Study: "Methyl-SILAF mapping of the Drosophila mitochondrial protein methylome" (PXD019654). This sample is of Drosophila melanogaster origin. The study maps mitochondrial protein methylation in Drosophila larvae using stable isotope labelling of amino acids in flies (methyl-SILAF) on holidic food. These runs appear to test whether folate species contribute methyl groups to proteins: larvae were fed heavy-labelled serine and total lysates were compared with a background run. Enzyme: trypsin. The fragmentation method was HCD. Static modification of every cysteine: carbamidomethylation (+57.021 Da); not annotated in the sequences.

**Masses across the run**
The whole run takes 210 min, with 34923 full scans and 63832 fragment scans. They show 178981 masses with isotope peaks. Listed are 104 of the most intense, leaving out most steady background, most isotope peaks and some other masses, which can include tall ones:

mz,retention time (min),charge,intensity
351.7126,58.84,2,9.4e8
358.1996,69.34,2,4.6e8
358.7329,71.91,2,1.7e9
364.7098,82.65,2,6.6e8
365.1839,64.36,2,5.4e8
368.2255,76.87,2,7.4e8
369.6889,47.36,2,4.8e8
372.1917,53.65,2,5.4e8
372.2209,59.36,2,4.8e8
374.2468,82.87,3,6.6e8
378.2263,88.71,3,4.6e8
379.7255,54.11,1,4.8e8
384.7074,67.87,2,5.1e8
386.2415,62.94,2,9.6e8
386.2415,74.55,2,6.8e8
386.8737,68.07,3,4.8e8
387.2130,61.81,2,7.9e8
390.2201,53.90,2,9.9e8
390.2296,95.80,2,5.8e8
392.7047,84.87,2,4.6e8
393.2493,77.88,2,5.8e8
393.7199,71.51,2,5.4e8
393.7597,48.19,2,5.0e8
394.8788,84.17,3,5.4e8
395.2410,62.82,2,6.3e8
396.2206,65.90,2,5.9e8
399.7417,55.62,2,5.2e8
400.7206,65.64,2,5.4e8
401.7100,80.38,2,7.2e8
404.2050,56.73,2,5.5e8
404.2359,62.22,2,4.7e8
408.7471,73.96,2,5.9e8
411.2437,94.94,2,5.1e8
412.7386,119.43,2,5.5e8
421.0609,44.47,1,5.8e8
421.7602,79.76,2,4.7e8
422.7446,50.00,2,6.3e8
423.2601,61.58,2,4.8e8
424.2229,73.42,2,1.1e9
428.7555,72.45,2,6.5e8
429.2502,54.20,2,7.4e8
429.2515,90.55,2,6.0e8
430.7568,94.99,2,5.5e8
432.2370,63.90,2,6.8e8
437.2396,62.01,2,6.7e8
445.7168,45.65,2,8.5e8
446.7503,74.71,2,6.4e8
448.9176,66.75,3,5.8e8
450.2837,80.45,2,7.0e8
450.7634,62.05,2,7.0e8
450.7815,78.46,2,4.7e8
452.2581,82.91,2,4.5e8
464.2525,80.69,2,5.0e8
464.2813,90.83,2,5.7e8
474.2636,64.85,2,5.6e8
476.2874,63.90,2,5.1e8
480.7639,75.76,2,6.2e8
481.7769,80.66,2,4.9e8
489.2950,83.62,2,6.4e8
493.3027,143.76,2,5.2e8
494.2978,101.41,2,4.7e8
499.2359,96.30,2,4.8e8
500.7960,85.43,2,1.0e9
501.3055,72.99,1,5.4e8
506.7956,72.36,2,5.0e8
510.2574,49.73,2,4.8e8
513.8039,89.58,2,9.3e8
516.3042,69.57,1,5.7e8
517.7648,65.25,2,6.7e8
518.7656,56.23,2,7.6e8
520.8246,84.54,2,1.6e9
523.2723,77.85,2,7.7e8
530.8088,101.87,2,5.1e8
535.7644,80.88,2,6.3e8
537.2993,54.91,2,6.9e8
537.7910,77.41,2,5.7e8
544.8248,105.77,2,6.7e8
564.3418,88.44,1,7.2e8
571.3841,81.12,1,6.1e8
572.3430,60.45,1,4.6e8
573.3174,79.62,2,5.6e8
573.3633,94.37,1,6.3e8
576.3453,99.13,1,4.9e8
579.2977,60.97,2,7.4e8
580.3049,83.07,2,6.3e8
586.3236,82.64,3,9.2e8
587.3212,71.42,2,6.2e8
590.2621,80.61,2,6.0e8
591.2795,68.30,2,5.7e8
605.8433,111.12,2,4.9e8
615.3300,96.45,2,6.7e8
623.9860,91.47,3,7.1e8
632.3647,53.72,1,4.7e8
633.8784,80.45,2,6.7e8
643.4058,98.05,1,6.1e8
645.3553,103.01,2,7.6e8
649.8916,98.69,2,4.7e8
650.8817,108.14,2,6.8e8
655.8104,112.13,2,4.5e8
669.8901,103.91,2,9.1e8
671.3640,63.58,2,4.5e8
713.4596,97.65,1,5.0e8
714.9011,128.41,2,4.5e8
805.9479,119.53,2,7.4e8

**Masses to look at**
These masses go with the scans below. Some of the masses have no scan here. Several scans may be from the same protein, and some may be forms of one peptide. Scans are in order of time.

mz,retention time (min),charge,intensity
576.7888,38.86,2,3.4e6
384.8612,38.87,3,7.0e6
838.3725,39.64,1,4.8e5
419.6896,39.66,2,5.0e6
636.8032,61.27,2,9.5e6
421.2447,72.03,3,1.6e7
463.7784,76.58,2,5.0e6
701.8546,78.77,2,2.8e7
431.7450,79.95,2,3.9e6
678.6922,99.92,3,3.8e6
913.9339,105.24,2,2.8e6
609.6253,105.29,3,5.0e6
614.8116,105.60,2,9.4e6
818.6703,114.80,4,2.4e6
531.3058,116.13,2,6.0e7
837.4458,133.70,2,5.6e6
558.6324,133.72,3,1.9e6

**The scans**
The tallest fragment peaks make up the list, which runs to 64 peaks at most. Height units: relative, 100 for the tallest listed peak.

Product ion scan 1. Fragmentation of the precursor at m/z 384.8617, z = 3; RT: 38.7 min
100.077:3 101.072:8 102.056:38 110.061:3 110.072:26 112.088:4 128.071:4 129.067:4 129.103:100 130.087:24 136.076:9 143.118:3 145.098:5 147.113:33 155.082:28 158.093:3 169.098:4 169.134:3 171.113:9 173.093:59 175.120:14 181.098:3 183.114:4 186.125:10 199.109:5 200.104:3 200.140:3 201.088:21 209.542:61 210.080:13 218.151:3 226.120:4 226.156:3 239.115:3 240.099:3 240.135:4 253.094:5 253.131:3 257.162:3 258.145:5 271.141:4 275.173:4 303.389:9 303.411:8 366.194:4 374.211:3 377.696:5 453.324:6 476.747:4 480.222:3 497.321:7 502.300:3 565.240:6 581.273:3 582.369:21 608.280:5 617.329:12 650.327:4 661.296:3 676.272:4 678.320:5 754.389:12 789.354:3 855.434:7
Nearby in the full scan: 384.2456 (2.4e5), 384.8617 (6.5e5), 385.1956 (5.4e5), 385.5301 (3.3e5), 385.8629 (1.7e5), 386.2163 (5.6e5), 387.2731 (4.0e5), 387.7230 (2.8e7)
Possible peptides: {"AEPTHDNLQK": "99%"}
Peak identities: 101.072 (imm(Q)) | 102.056 (imm(E)) | 110.072 (imm(H)) | 129.103 (y1-H2O) | 130.087 (y1-NH3) | 147.113 (y1) | 173.093 (a2) | 201.088 (b2) | 257.162 (y2-H2O) | 258.145 (y2-NH3) | 275.173 (y2) | 377.696 (y6++) | 476.747 (y8++) | 480.222 (HDNL internal) | 502.300 (y4) | 565.240 (PTHDN internal) | 617.329 (y5) | 678.320 (PTHDNL internal) | 754.389 (y6) | 855.434 (y7)

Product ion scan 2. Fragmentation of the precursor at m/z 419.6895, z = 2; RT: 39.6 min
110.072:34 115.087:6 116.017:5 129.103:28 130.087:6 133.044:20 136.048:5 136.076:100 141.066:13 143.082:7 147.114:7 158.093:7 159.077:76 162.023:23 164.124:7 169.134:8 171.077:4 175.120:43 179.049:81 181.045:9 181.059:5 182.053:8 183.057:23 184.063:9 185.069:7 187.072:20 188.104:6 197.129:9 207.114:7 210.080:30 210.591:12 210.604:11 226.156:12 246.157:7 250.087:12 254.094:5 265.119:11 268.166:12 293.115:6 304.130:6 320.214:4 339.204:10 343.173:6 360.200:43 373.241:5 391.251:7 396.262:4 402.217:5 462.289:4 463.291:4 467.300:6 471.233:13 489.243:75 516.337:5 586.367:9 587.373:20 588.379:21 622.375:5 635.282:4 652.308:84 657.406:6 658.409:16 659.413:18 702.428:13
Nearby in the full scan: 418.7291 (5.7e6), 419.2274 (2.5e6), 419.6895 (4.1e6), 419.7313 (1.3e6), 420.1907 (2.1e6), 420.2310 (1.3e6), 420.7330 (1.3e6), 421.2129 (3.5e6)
Possible peptides: {"DAYENAR": "99%"}
Peak identities: 136.076 (imm(Y)) | 158.093 (y1-NH3) | 159.077 (a2) | 175.120 (y1) | 187.072 (b2) | 246.157 (y2) | 265.119 (YE-CO internal) | 293.115 (YE internal) | 343.173 (y3-NH3) | 360.200 (y3) | 471.233 (y4-H2O) | 489.243 (y4) | 635.282 (y5-NH3) | 652.308 (y5)

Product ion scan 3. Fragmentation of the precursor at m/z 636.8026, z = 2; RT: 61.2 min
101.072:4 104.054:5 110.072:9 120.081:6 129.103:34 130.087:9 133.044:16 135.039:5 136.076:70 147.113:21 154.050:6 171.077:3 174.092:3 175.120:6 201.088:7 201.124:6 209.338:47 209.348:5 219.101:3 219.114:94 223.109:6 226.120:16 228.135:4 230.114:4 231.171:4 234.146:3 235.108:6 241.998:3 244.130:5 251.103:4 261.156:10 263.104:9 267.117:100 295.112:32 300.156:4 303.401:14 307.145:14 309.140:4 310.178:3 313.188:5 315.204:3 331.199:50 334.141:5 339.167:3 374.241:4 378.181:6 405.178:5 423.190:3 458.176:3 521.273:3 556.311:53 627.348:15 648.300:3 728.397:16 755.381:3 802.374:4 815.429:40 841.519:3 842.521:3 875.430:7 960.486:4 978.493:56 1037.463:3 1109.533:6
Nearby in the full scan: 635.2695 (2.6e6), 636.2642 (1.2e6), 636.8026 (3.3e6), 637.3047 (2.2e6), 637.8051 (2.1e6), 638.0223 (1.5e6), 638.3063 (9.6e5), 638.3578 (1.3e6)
Possible peptides: {"YMYSTAPQPSK": "99%"}
Peak identities: 101.072 (imm(Q)) | 104.054 (imm(M)) | 129.103 (y1-H2O) | 130.087 (y1-NH3) | 136.076 (imm(Y)) | 147.113 (y1) | 223.109 (YS-CO internal) | 226.120 (PQ internal) | 234.146 (y2) | 251.103 (YS internal) | 267.117 (a2) | 295.112 (b2) | 313.188 (y3-H2O) | 331.199 (y3) | 423.190 (YSTA internal) | 458.176 (b3) | 556.311 (y5) | 627.348 (y6) | 728.397 (y7) | 815.429 (y8) | 960.486 (y9-H2O) | 978.493 (y9) | 1109.533 (y10)

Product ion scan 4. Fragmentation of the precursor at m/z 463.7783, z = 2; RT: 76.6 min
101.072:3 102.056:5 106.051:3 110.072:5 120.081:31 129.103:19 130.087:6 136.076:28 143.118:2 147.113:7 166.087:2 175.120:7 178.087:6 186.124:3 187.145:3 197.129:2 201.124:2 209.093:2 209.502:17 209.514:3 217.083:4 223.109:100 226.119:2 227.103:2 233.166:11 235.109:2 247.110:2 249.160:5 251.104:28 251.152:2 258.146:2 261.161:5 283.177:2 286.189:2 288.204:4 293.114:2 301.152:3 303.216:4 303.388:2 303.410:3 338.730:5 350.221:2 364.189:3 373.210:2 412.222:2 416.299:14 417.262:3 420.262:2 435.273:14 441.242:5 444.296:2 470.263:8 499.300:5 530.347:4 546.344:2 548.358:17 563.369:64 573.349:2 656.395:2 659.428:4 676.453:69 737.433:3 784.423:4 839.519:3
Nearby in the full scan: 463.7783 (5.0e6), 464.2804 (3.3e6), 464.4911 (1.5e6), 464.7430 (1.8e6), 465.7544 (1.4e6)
Possible peptides: {"SYIFLRK": "99%"}
Peak identities: 120.081 (imm(F)) | 129.103 (y1-H2O) | 130.087 (y1-NH3) | 136.076 (imm(Y)) | 147.113 (y1) | 223.109 (a2) | 233.166 (IF-CO internal) | 251.104 (b2) | 261.161 (IF internal) | 286.189 (y2-NH3) | 303.216 (y2) | 338.730 (y5++) | 364.189 (b3) | 416.299 (y3) | 417.262 (FLR internal) | 420.262 (y6++) | 530.347 (IFLR internal) | 546.344 (y4-NH3) | 563.369 (y4) | 659.428 (y5-NH3) | 676.453 (y5) | 839.519 (y6)

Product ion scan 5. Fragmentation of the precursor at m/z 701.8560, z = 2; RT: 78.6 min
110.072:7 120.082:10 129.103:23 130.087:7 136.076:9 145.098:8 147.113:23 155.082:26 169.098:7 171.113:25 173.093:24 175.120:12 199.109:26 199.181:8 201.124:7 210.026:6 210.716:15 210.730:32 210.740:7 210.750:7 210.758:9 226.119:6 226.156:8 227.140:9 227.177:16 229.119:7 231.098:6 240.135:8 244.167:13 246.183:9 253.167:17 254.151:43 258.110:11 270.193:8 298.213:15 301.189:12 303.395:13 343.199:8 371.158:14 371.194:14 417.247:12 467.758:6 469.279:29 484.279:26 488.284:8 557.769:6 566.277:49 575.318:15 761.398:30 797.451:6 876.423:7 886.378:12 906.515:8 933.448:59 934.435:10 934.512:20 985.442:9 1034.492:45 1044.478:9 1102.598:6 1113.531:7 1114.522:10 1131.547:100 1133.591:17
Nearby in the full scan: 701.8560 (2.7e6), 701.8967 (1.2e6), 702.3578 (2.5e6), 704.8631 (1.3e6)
Possible peptides: {"ATVPTGDWSNQVK": "99%"}
Peak identities: 129.103 (y1-H2O) | 130.087 (y1-NH3) | 145.098 (a2) | 147.113 (y1) | 155.082 (b2-H2O) | 171.113 (PT-CO internal) | 173.093 (b2) | 199.109 (PT internal) | 201.124 (TV internal) | 244.167 (a3) | 246.183 (y2) | 254.151 (b3-H2O) | 371.158 (PTGD internal) | 488.284 (y4) | 557.769 (y10-NH3++) | 566.277 (y10++) | 575.318 (y5) | 761.398 (y6) | 876.423 (y7) | 933.448 (y8) | 1034.492 (y9) | 1113.531 (y10-H2O) | 1114.522 (y10-NH3) | 1131.547 (y10)
Apparently also in the isolation window: LRPLWMHPAGPK, charge 2, m/z 701.89; its peaks: 270.193 (b2) | 301.189 (y3) | 469.279 (y5) | 797.451 (b6) | 934.512 (b7) | 1102.598 (b9) | 1133.591 (y10)

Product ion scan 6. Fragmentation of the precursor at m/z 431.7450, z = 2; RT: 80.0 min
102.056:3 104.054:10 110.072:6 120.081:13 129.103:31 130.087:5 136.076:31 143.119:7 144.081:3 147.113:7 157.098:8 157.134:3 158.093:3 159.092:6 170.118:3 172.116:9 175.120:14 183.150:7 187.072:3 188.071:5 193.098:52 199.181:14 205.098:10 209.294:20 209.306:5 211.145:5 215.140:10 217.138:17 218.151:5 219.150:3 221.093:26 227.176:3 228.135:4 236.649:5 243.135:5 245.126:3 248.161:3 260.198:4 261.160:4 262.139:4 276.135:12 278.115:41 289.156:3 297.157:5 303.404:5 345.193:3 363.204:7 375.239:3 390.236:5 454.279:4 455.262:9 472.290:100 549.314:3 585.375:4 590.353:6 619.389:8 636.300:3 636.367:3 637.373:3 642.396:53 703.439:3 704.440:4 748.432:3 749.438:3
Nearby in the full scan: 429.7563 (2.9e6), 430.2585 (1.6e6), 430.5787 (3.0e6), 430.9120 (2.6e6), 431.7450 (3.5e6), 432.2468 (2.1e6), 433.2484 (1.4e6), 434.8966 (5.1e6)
Possible peptides: {"GYGLPISR": "99%"}
Peak identities: 136.076 (imm(Y)) | 158.093 (y1-NH3) | 175.120 (y1) | 183.150 (LP-CO internal) | 193.098 (a2) | 211.145 (LP internal) | 221.093 (b2) | 228.135 (y4-NH3++) | 236.649 (y4++) | 245.126 (y2-NH3) | 278.115 (b3) | 375.239 (y3) | 454.279 (y4-H2O) | 455.262 (y4-NH3) | 472.290 (y4) | 585.375 (y5) | 642.396 (y6)

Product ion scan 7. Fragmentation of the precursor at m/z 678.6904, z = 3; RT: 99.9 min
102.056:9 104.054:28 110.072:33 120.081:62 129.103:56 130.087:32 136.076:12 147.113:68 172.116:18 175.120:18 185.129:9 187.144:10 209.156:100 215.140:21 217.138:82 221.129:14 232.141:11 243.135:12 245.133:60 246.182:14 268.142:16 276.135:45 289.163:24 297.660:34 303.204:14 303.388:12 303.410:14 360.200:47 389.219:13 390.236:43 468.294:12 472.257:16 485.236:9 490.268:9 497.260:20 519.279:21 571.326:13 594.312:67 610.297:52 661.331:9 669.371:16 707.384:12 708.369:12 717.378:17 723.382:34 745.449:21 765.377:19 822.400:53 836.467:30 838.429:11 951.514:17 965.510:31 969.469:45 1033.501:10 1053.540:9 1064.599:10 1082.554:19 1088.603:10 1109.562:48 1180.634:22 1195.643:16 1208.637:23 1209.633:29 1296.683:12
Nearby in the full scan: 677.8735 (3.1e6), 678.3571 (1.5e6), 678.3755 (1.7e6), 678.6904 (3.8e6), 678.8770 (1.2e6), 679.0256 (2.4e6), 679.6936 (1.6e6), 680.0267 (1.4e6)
Possible peptides: {"MLINQHTLLFGGNPHAGGR with an M+1 precursor": "99%"}
Peak identities: 104.054 (imm(M)) | 110.072 (imm(H)) | 120.081 (imm(F)) | 175.120 (y1) | 187.144 (TL-CO internal) | 215.140 (TL internal) | 217.138 (a2) | 232.141 (y2) | 245.133 (b2) | 289.163 (y3) | 297.660 (y6++) | 360.200 (y4) | 472.257 (b4) | 485.236 (y10++) | 497.260 (y5) | 594.312 (y6) | 708.369 (y14-H2O++) | 717.378 (y14++) | 765.377 (y8) | 822.400 (y9) | 838.429 (b7) | 951.514 (b8) | 969.469 (y10) | 1064.599 (b9) | 1082.554 (y11) | 1195.643 (y12) | 1296.683 (y13)

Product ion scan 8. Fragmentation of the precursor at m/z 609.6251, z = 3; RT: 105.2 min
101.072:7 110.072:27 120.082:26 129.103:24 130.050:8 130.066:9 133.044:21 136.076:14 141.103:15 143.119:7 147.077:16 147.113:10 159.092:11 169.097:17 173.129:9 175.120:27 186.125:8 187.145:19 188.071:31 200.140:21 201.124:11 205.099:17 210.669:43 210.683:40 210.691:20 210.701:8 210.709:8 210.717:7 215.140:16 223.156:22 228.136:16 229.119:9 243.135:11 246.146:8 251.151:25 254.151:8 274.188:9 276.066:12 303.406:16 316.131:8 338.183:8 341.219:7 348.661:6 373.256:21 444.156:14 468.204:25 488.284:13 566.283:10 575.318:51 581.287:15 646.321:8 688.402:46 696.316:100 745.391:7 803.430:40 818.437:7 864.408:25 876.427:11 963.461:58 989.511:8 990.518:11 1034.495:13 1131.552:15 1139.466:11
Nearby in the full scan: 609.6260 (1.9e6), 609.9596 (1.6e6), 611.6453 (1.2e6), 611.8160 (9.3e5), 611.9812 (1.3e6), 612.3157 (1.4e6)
Possible peptides: {"HIGCLDPACDLSDVVR": "99%"}
Peak identities: 110.072 (imm(H)) | 133.044 (imm(C(cam))) | 141.103 (PA-CO internal) | 169.097 (PA internal) | 173.129 (LS-CO internal) | 175.120 (y1) | 201.124 (LS internal) | 223.156 (a2) | 229.119 (LD internal) | 251.151 (b2) | 274.188 (y2) | 276.066 (CD internal) | 348.661 (b6++) | 373.256 (y3) | 444.156 (DPAC internal) | 468.204 (b4) | 488.284 (y4) | 566.283 (y10++) | 575.318 (y5) | 581.287 (b5) | 688.402 (y6) | 696.316 (b6) | 803.430 (y7) | 864.408 (b8) | 963.461 (y8) | 1034.495 (y9) | 1131.552 (y10) | 1139.466 (b10)

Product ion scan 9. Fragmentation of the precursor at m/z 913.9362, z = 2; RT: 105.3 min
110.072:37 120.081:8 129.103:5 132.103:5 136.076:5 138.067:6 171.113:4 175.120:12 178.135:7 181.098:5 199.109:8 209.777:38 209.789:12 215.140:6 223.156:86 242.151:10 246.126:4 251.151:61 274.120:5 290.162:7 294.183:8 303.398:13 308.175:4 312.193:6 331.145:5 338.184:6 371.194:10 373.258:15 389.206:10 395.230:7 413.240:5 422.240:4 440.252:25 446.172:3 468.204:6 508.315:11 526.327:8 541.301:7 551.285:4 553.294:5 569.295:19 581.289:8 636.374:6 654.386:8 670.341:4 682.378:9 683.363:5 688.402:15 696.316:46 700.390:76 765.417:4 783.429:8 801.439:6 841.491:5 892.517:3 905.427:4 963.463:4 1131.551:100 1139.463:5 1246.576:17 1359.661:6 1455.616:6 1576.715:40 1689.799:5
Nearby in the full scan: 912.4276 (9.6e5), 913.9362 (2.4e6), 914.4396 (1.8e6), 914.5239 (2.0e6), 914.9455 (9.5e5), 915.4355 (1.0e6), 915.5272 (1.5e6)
The same neutral mass as scan 8, in a different charge state and at about the same time. Recurring here: that scan's b5, b6, b10, y1, y3, y6, y8 and y10.
Possible peptides: {"HIGCLDPACDLSDVVR": "99%"}
Peak identities: 110.072 (imm(H)) | 171.113 (IG internal) | 175.120 (y1) | 223.156 (a2) | 251.151 (b2) | 290.162 (b3-H2O) | 308.175 (b3) | 331.145 (IGC internal) | 373.258 (y3) | 446.172 (GCLD internal) | 468.204 (b4) | 553.294 (a5) | 581.289 (b5) | 688.402 (y6) | 696.316 (b6) | 905.427 (precursor-NH3++) | 963.463 (y8) | 1131.551 (y10) | 1139.463 (b10) | 1246.576 (y11) | 1359.661 (y12) | 1576.715 (y14) | 1689.799 (y15)

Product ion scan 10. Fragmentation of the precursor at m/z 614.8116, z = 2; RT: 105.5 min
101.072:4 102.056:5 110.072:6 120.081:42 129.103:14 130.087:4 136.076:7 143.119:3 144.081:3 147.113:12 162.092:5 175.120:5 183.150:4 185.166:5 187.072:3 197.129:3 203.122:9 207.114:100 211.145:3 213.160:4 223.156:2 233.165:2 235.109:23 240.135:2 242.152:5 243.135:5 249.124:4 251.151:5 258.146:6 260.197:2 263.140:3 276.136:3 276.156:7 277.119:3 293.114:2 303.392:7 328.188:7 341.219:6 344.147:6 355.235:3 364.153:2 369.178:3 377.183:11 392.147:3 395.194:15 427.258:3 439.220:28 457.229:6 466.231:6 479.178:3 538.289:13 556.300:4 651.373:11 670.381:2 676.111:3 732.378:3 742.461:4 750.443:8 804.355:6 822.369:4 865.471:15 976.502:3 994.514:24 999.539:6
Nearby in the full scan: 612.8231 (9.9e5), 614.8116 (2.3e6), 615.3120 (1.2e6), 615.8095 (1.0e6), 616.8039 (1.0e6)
Possible peptides: {"SFEDVLVYEK": "99%"}
Peak identities: 102.056 (imm(E)) | 120.081 (imm(F)) | 129.103 (y1-H2O) | 130.087 (y1-NH3) | 136.076 (imm(Y)) | 147.113 (y1) | 185.166 (VL-CO internal) | 207.114 (a2) | 213.160 (VL internal) | 235.109 (b2) | 249.124 (FE-CO internal) | 258.146 (y2-H2O) | 263.140 (VY internal) | 276.156 (y2) | 277.119 (FE internal) | 293.114 (YE internal) | 328.188 (DVL internal) | 344.147 (EDV internal) | 364.153 (b3) | 392.147 (FED internal) | 427.258 (DVLV internal) | 439.220 (y3) | 457.229 (EDVL internal) | 479.178 (b4) | 538.289 (y4) | 651.373 (y5) | 750.443 (y6) | 865.471 (y7) | 976.502 (y8-H2O) | 994.514 (y8)

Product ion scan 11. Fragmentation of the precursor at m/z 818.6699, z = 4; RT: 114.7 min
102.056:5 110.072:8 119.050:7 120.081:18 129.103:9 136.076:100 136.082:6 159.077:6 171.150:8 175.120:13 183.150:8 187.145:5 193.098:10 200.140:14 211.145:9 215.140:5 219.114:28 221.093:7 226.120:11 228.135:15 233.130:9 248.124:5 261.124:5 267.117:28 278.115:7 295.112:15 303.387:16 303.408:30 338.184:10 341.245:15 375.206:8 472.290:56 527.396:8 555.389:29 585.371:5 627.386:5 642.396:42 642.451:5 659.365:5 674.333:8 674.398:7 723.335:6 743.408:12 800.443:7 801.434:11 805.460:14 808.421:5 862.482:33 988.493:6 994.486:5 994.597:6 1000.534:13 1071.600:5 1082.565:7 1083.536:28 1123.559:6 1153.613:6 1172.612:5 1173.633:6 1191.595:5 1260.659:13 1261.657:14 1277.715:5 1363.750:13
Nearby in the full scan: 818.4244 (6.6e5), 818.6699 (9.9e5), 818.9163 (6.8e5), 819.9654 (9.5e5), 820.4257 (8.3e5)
Possible peptides: {"YMYSTAPQPSKSDLHTVPLAGYGYGLPISR with an M+2 precursor": "90%"}
Peak identities: 110.072 (imm(H)) | 136.076 (imm(Y)) | 175.120 (y1) | 183.150 (PL-CO internal) | 193.098 (GY-CO internal) | 211.145 (PL internal) | 221.093 (GY internal) | 226.120 (PQ internal) | 228.135 (y4-NH3++) | 267.117 (a2) | 278.115 (GYG internal) | 295.112 (b2) | 338.184 (HTV internal) | 472.290 (y4) | 585.371 (y5) | 642.396 (y6) | 805.460 (y7) | 862.482 (y8) | 1082.565 (y10) | 1153.613 (y11) | 1363.750 (y13)

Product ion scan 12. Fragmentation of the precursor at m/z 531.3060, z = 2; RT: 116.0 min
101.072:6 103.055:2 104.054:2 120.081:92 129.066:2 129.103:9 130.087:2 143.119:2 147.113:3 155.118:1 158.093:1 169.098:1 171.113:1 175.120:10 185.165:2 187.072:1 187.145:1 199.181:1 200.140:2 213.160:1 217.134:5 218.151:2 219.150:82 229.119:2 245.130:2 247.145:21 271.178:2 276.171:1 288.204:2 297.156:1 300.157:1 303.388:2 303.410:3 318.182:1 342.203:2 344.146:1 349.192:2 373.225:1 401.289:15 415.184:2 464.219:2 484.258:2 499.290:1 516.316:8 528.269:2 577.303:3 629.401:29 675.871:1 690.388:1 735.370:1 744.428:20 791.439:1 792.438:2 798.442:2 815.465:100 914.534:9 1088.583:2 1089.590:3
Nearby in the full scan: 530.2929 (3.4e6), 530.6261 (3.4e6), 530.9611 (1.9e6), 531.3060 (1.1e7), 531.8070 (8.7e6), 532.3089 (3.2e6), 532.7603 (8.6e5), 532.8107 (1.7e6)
Possible peptides: {"FVADLDLIR": "99%"}
Peak identities: 120.081 (imm(F)) | 143.119 (VA-CO internal) | 158.093 (y1-NH3) | 171.113 (VA internal) | 175.120 (y1) | 187.072 (AD internal) | 219.150 (a2) | 229.119 (DL internal) | 247.145 (b2) | 271.178 (y2-NH3) | 288.204 (y2) | 300.157 (ADL internal) | 318.182 (b3) | 342.203 (LDL internal) | 344.146 (DLD internal) | 401.289 (y3) | 415.184 (ADLD internal) | 499.290 (y4-NH3) | 516.316 (y4) | 629.401 (y5) | 744.428 (y6) | 798.442 (y7-NH3) | 815.465 (y7) | 914.534 (y8)

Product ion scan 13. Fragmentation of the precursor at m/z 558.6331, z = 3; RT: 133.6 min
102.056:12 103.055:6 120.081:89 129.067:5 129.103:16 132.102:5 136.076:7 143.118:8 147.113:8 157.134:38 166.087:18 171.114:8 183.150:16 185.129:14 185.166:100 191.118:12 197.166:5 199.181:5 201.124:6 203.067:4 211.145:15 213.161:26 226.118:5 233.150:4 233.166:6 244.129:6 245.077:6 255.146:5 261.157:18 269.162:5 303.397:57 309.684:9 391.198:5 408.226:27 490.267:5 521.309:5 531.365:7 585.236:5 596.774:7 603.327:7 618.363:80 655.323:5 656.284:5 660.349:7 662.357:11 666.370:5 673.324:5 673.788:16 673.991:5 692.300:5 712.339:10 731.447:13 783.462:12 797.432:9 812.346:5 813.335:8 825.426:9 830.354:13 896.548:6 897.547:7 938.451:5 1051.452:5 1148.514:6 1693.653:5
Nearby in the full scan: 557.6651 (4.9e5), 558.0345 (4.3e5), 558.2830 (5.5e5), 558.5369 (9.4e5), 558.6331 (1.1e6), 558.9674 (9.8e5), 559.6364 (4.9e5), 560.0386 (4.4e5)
Possible peptides: {"ALSDEANELLPIFNK": "99%"}
Peak identities: 102.056 (imm(E)) | 120.081 (imm(F)) | 129.103 (y1-H2O) | 147.113 (y1) | 157.134 (a2) | 185.129 (b2) | 244.129 (y2-NH3) | 261.157 (y2) | 309.684 (y5++) | 391.198 (y3-NH3) | 408.226 (y3) | 521.309 (y4) | 618.363 (y5) | 731.447 (y6) | 812.346 (b8-H2O) | 813.335 (b8-NH3) | 830.354 (b8)

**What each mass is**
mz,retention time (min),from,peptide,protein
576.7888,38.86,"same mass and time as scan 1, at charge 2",AEPTHDNLQK,Pdk
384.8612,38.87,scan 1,AEPTHDNLQK,Pdk
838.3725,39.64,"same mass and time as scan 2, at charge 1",DAYENAR,Pdk
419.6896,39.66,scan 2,DAYENAR,Pdk
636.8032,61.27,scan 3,YMYSTAPQPSK,Pdk
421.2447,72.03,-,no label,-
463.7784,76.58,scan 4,SYIFLRK,Pdk
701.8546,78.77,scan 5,ATVPTGDWSNQVK,Pdk
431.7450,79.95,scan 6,GYGLPISR,Pdk
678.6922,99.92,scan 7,MLINQHTLLFGGNPHAGGR with an M+1 precursor,Pdk
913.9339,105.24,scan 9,HIGCLDPACDLSDVVR,Pdk
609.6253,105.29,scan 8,HIGCLDPACDLSDVVR,Pdk
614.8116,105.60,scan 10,SFEDVLVYEK,Pdk
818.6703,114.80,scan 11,YMYSTAPQPSKSDLHTVPLAGYGYGLPISR with an M+2 precursor,Pdk
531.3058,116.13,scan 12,FVADLDLIR,Pdk
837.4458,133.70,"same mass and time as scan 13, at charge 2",ALSDEANELLPIFNK,Pdk
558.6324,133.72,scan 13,ALSDEANELLPIFNK,Pdk

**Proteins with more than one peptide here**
- Scans 1, 2, 3, 4, 5, 6, 7, 8, 9, 10, 11, 12 and 13: 12 peptides of [Pyruvate dehydrogenase (acetyl-transferring)] kinase, mitochondrial (Pdk, P91622). These scans cover residues 50-56, 92-120, 169-210, 310-339, 367-381 and 389-401 of its 413 residues.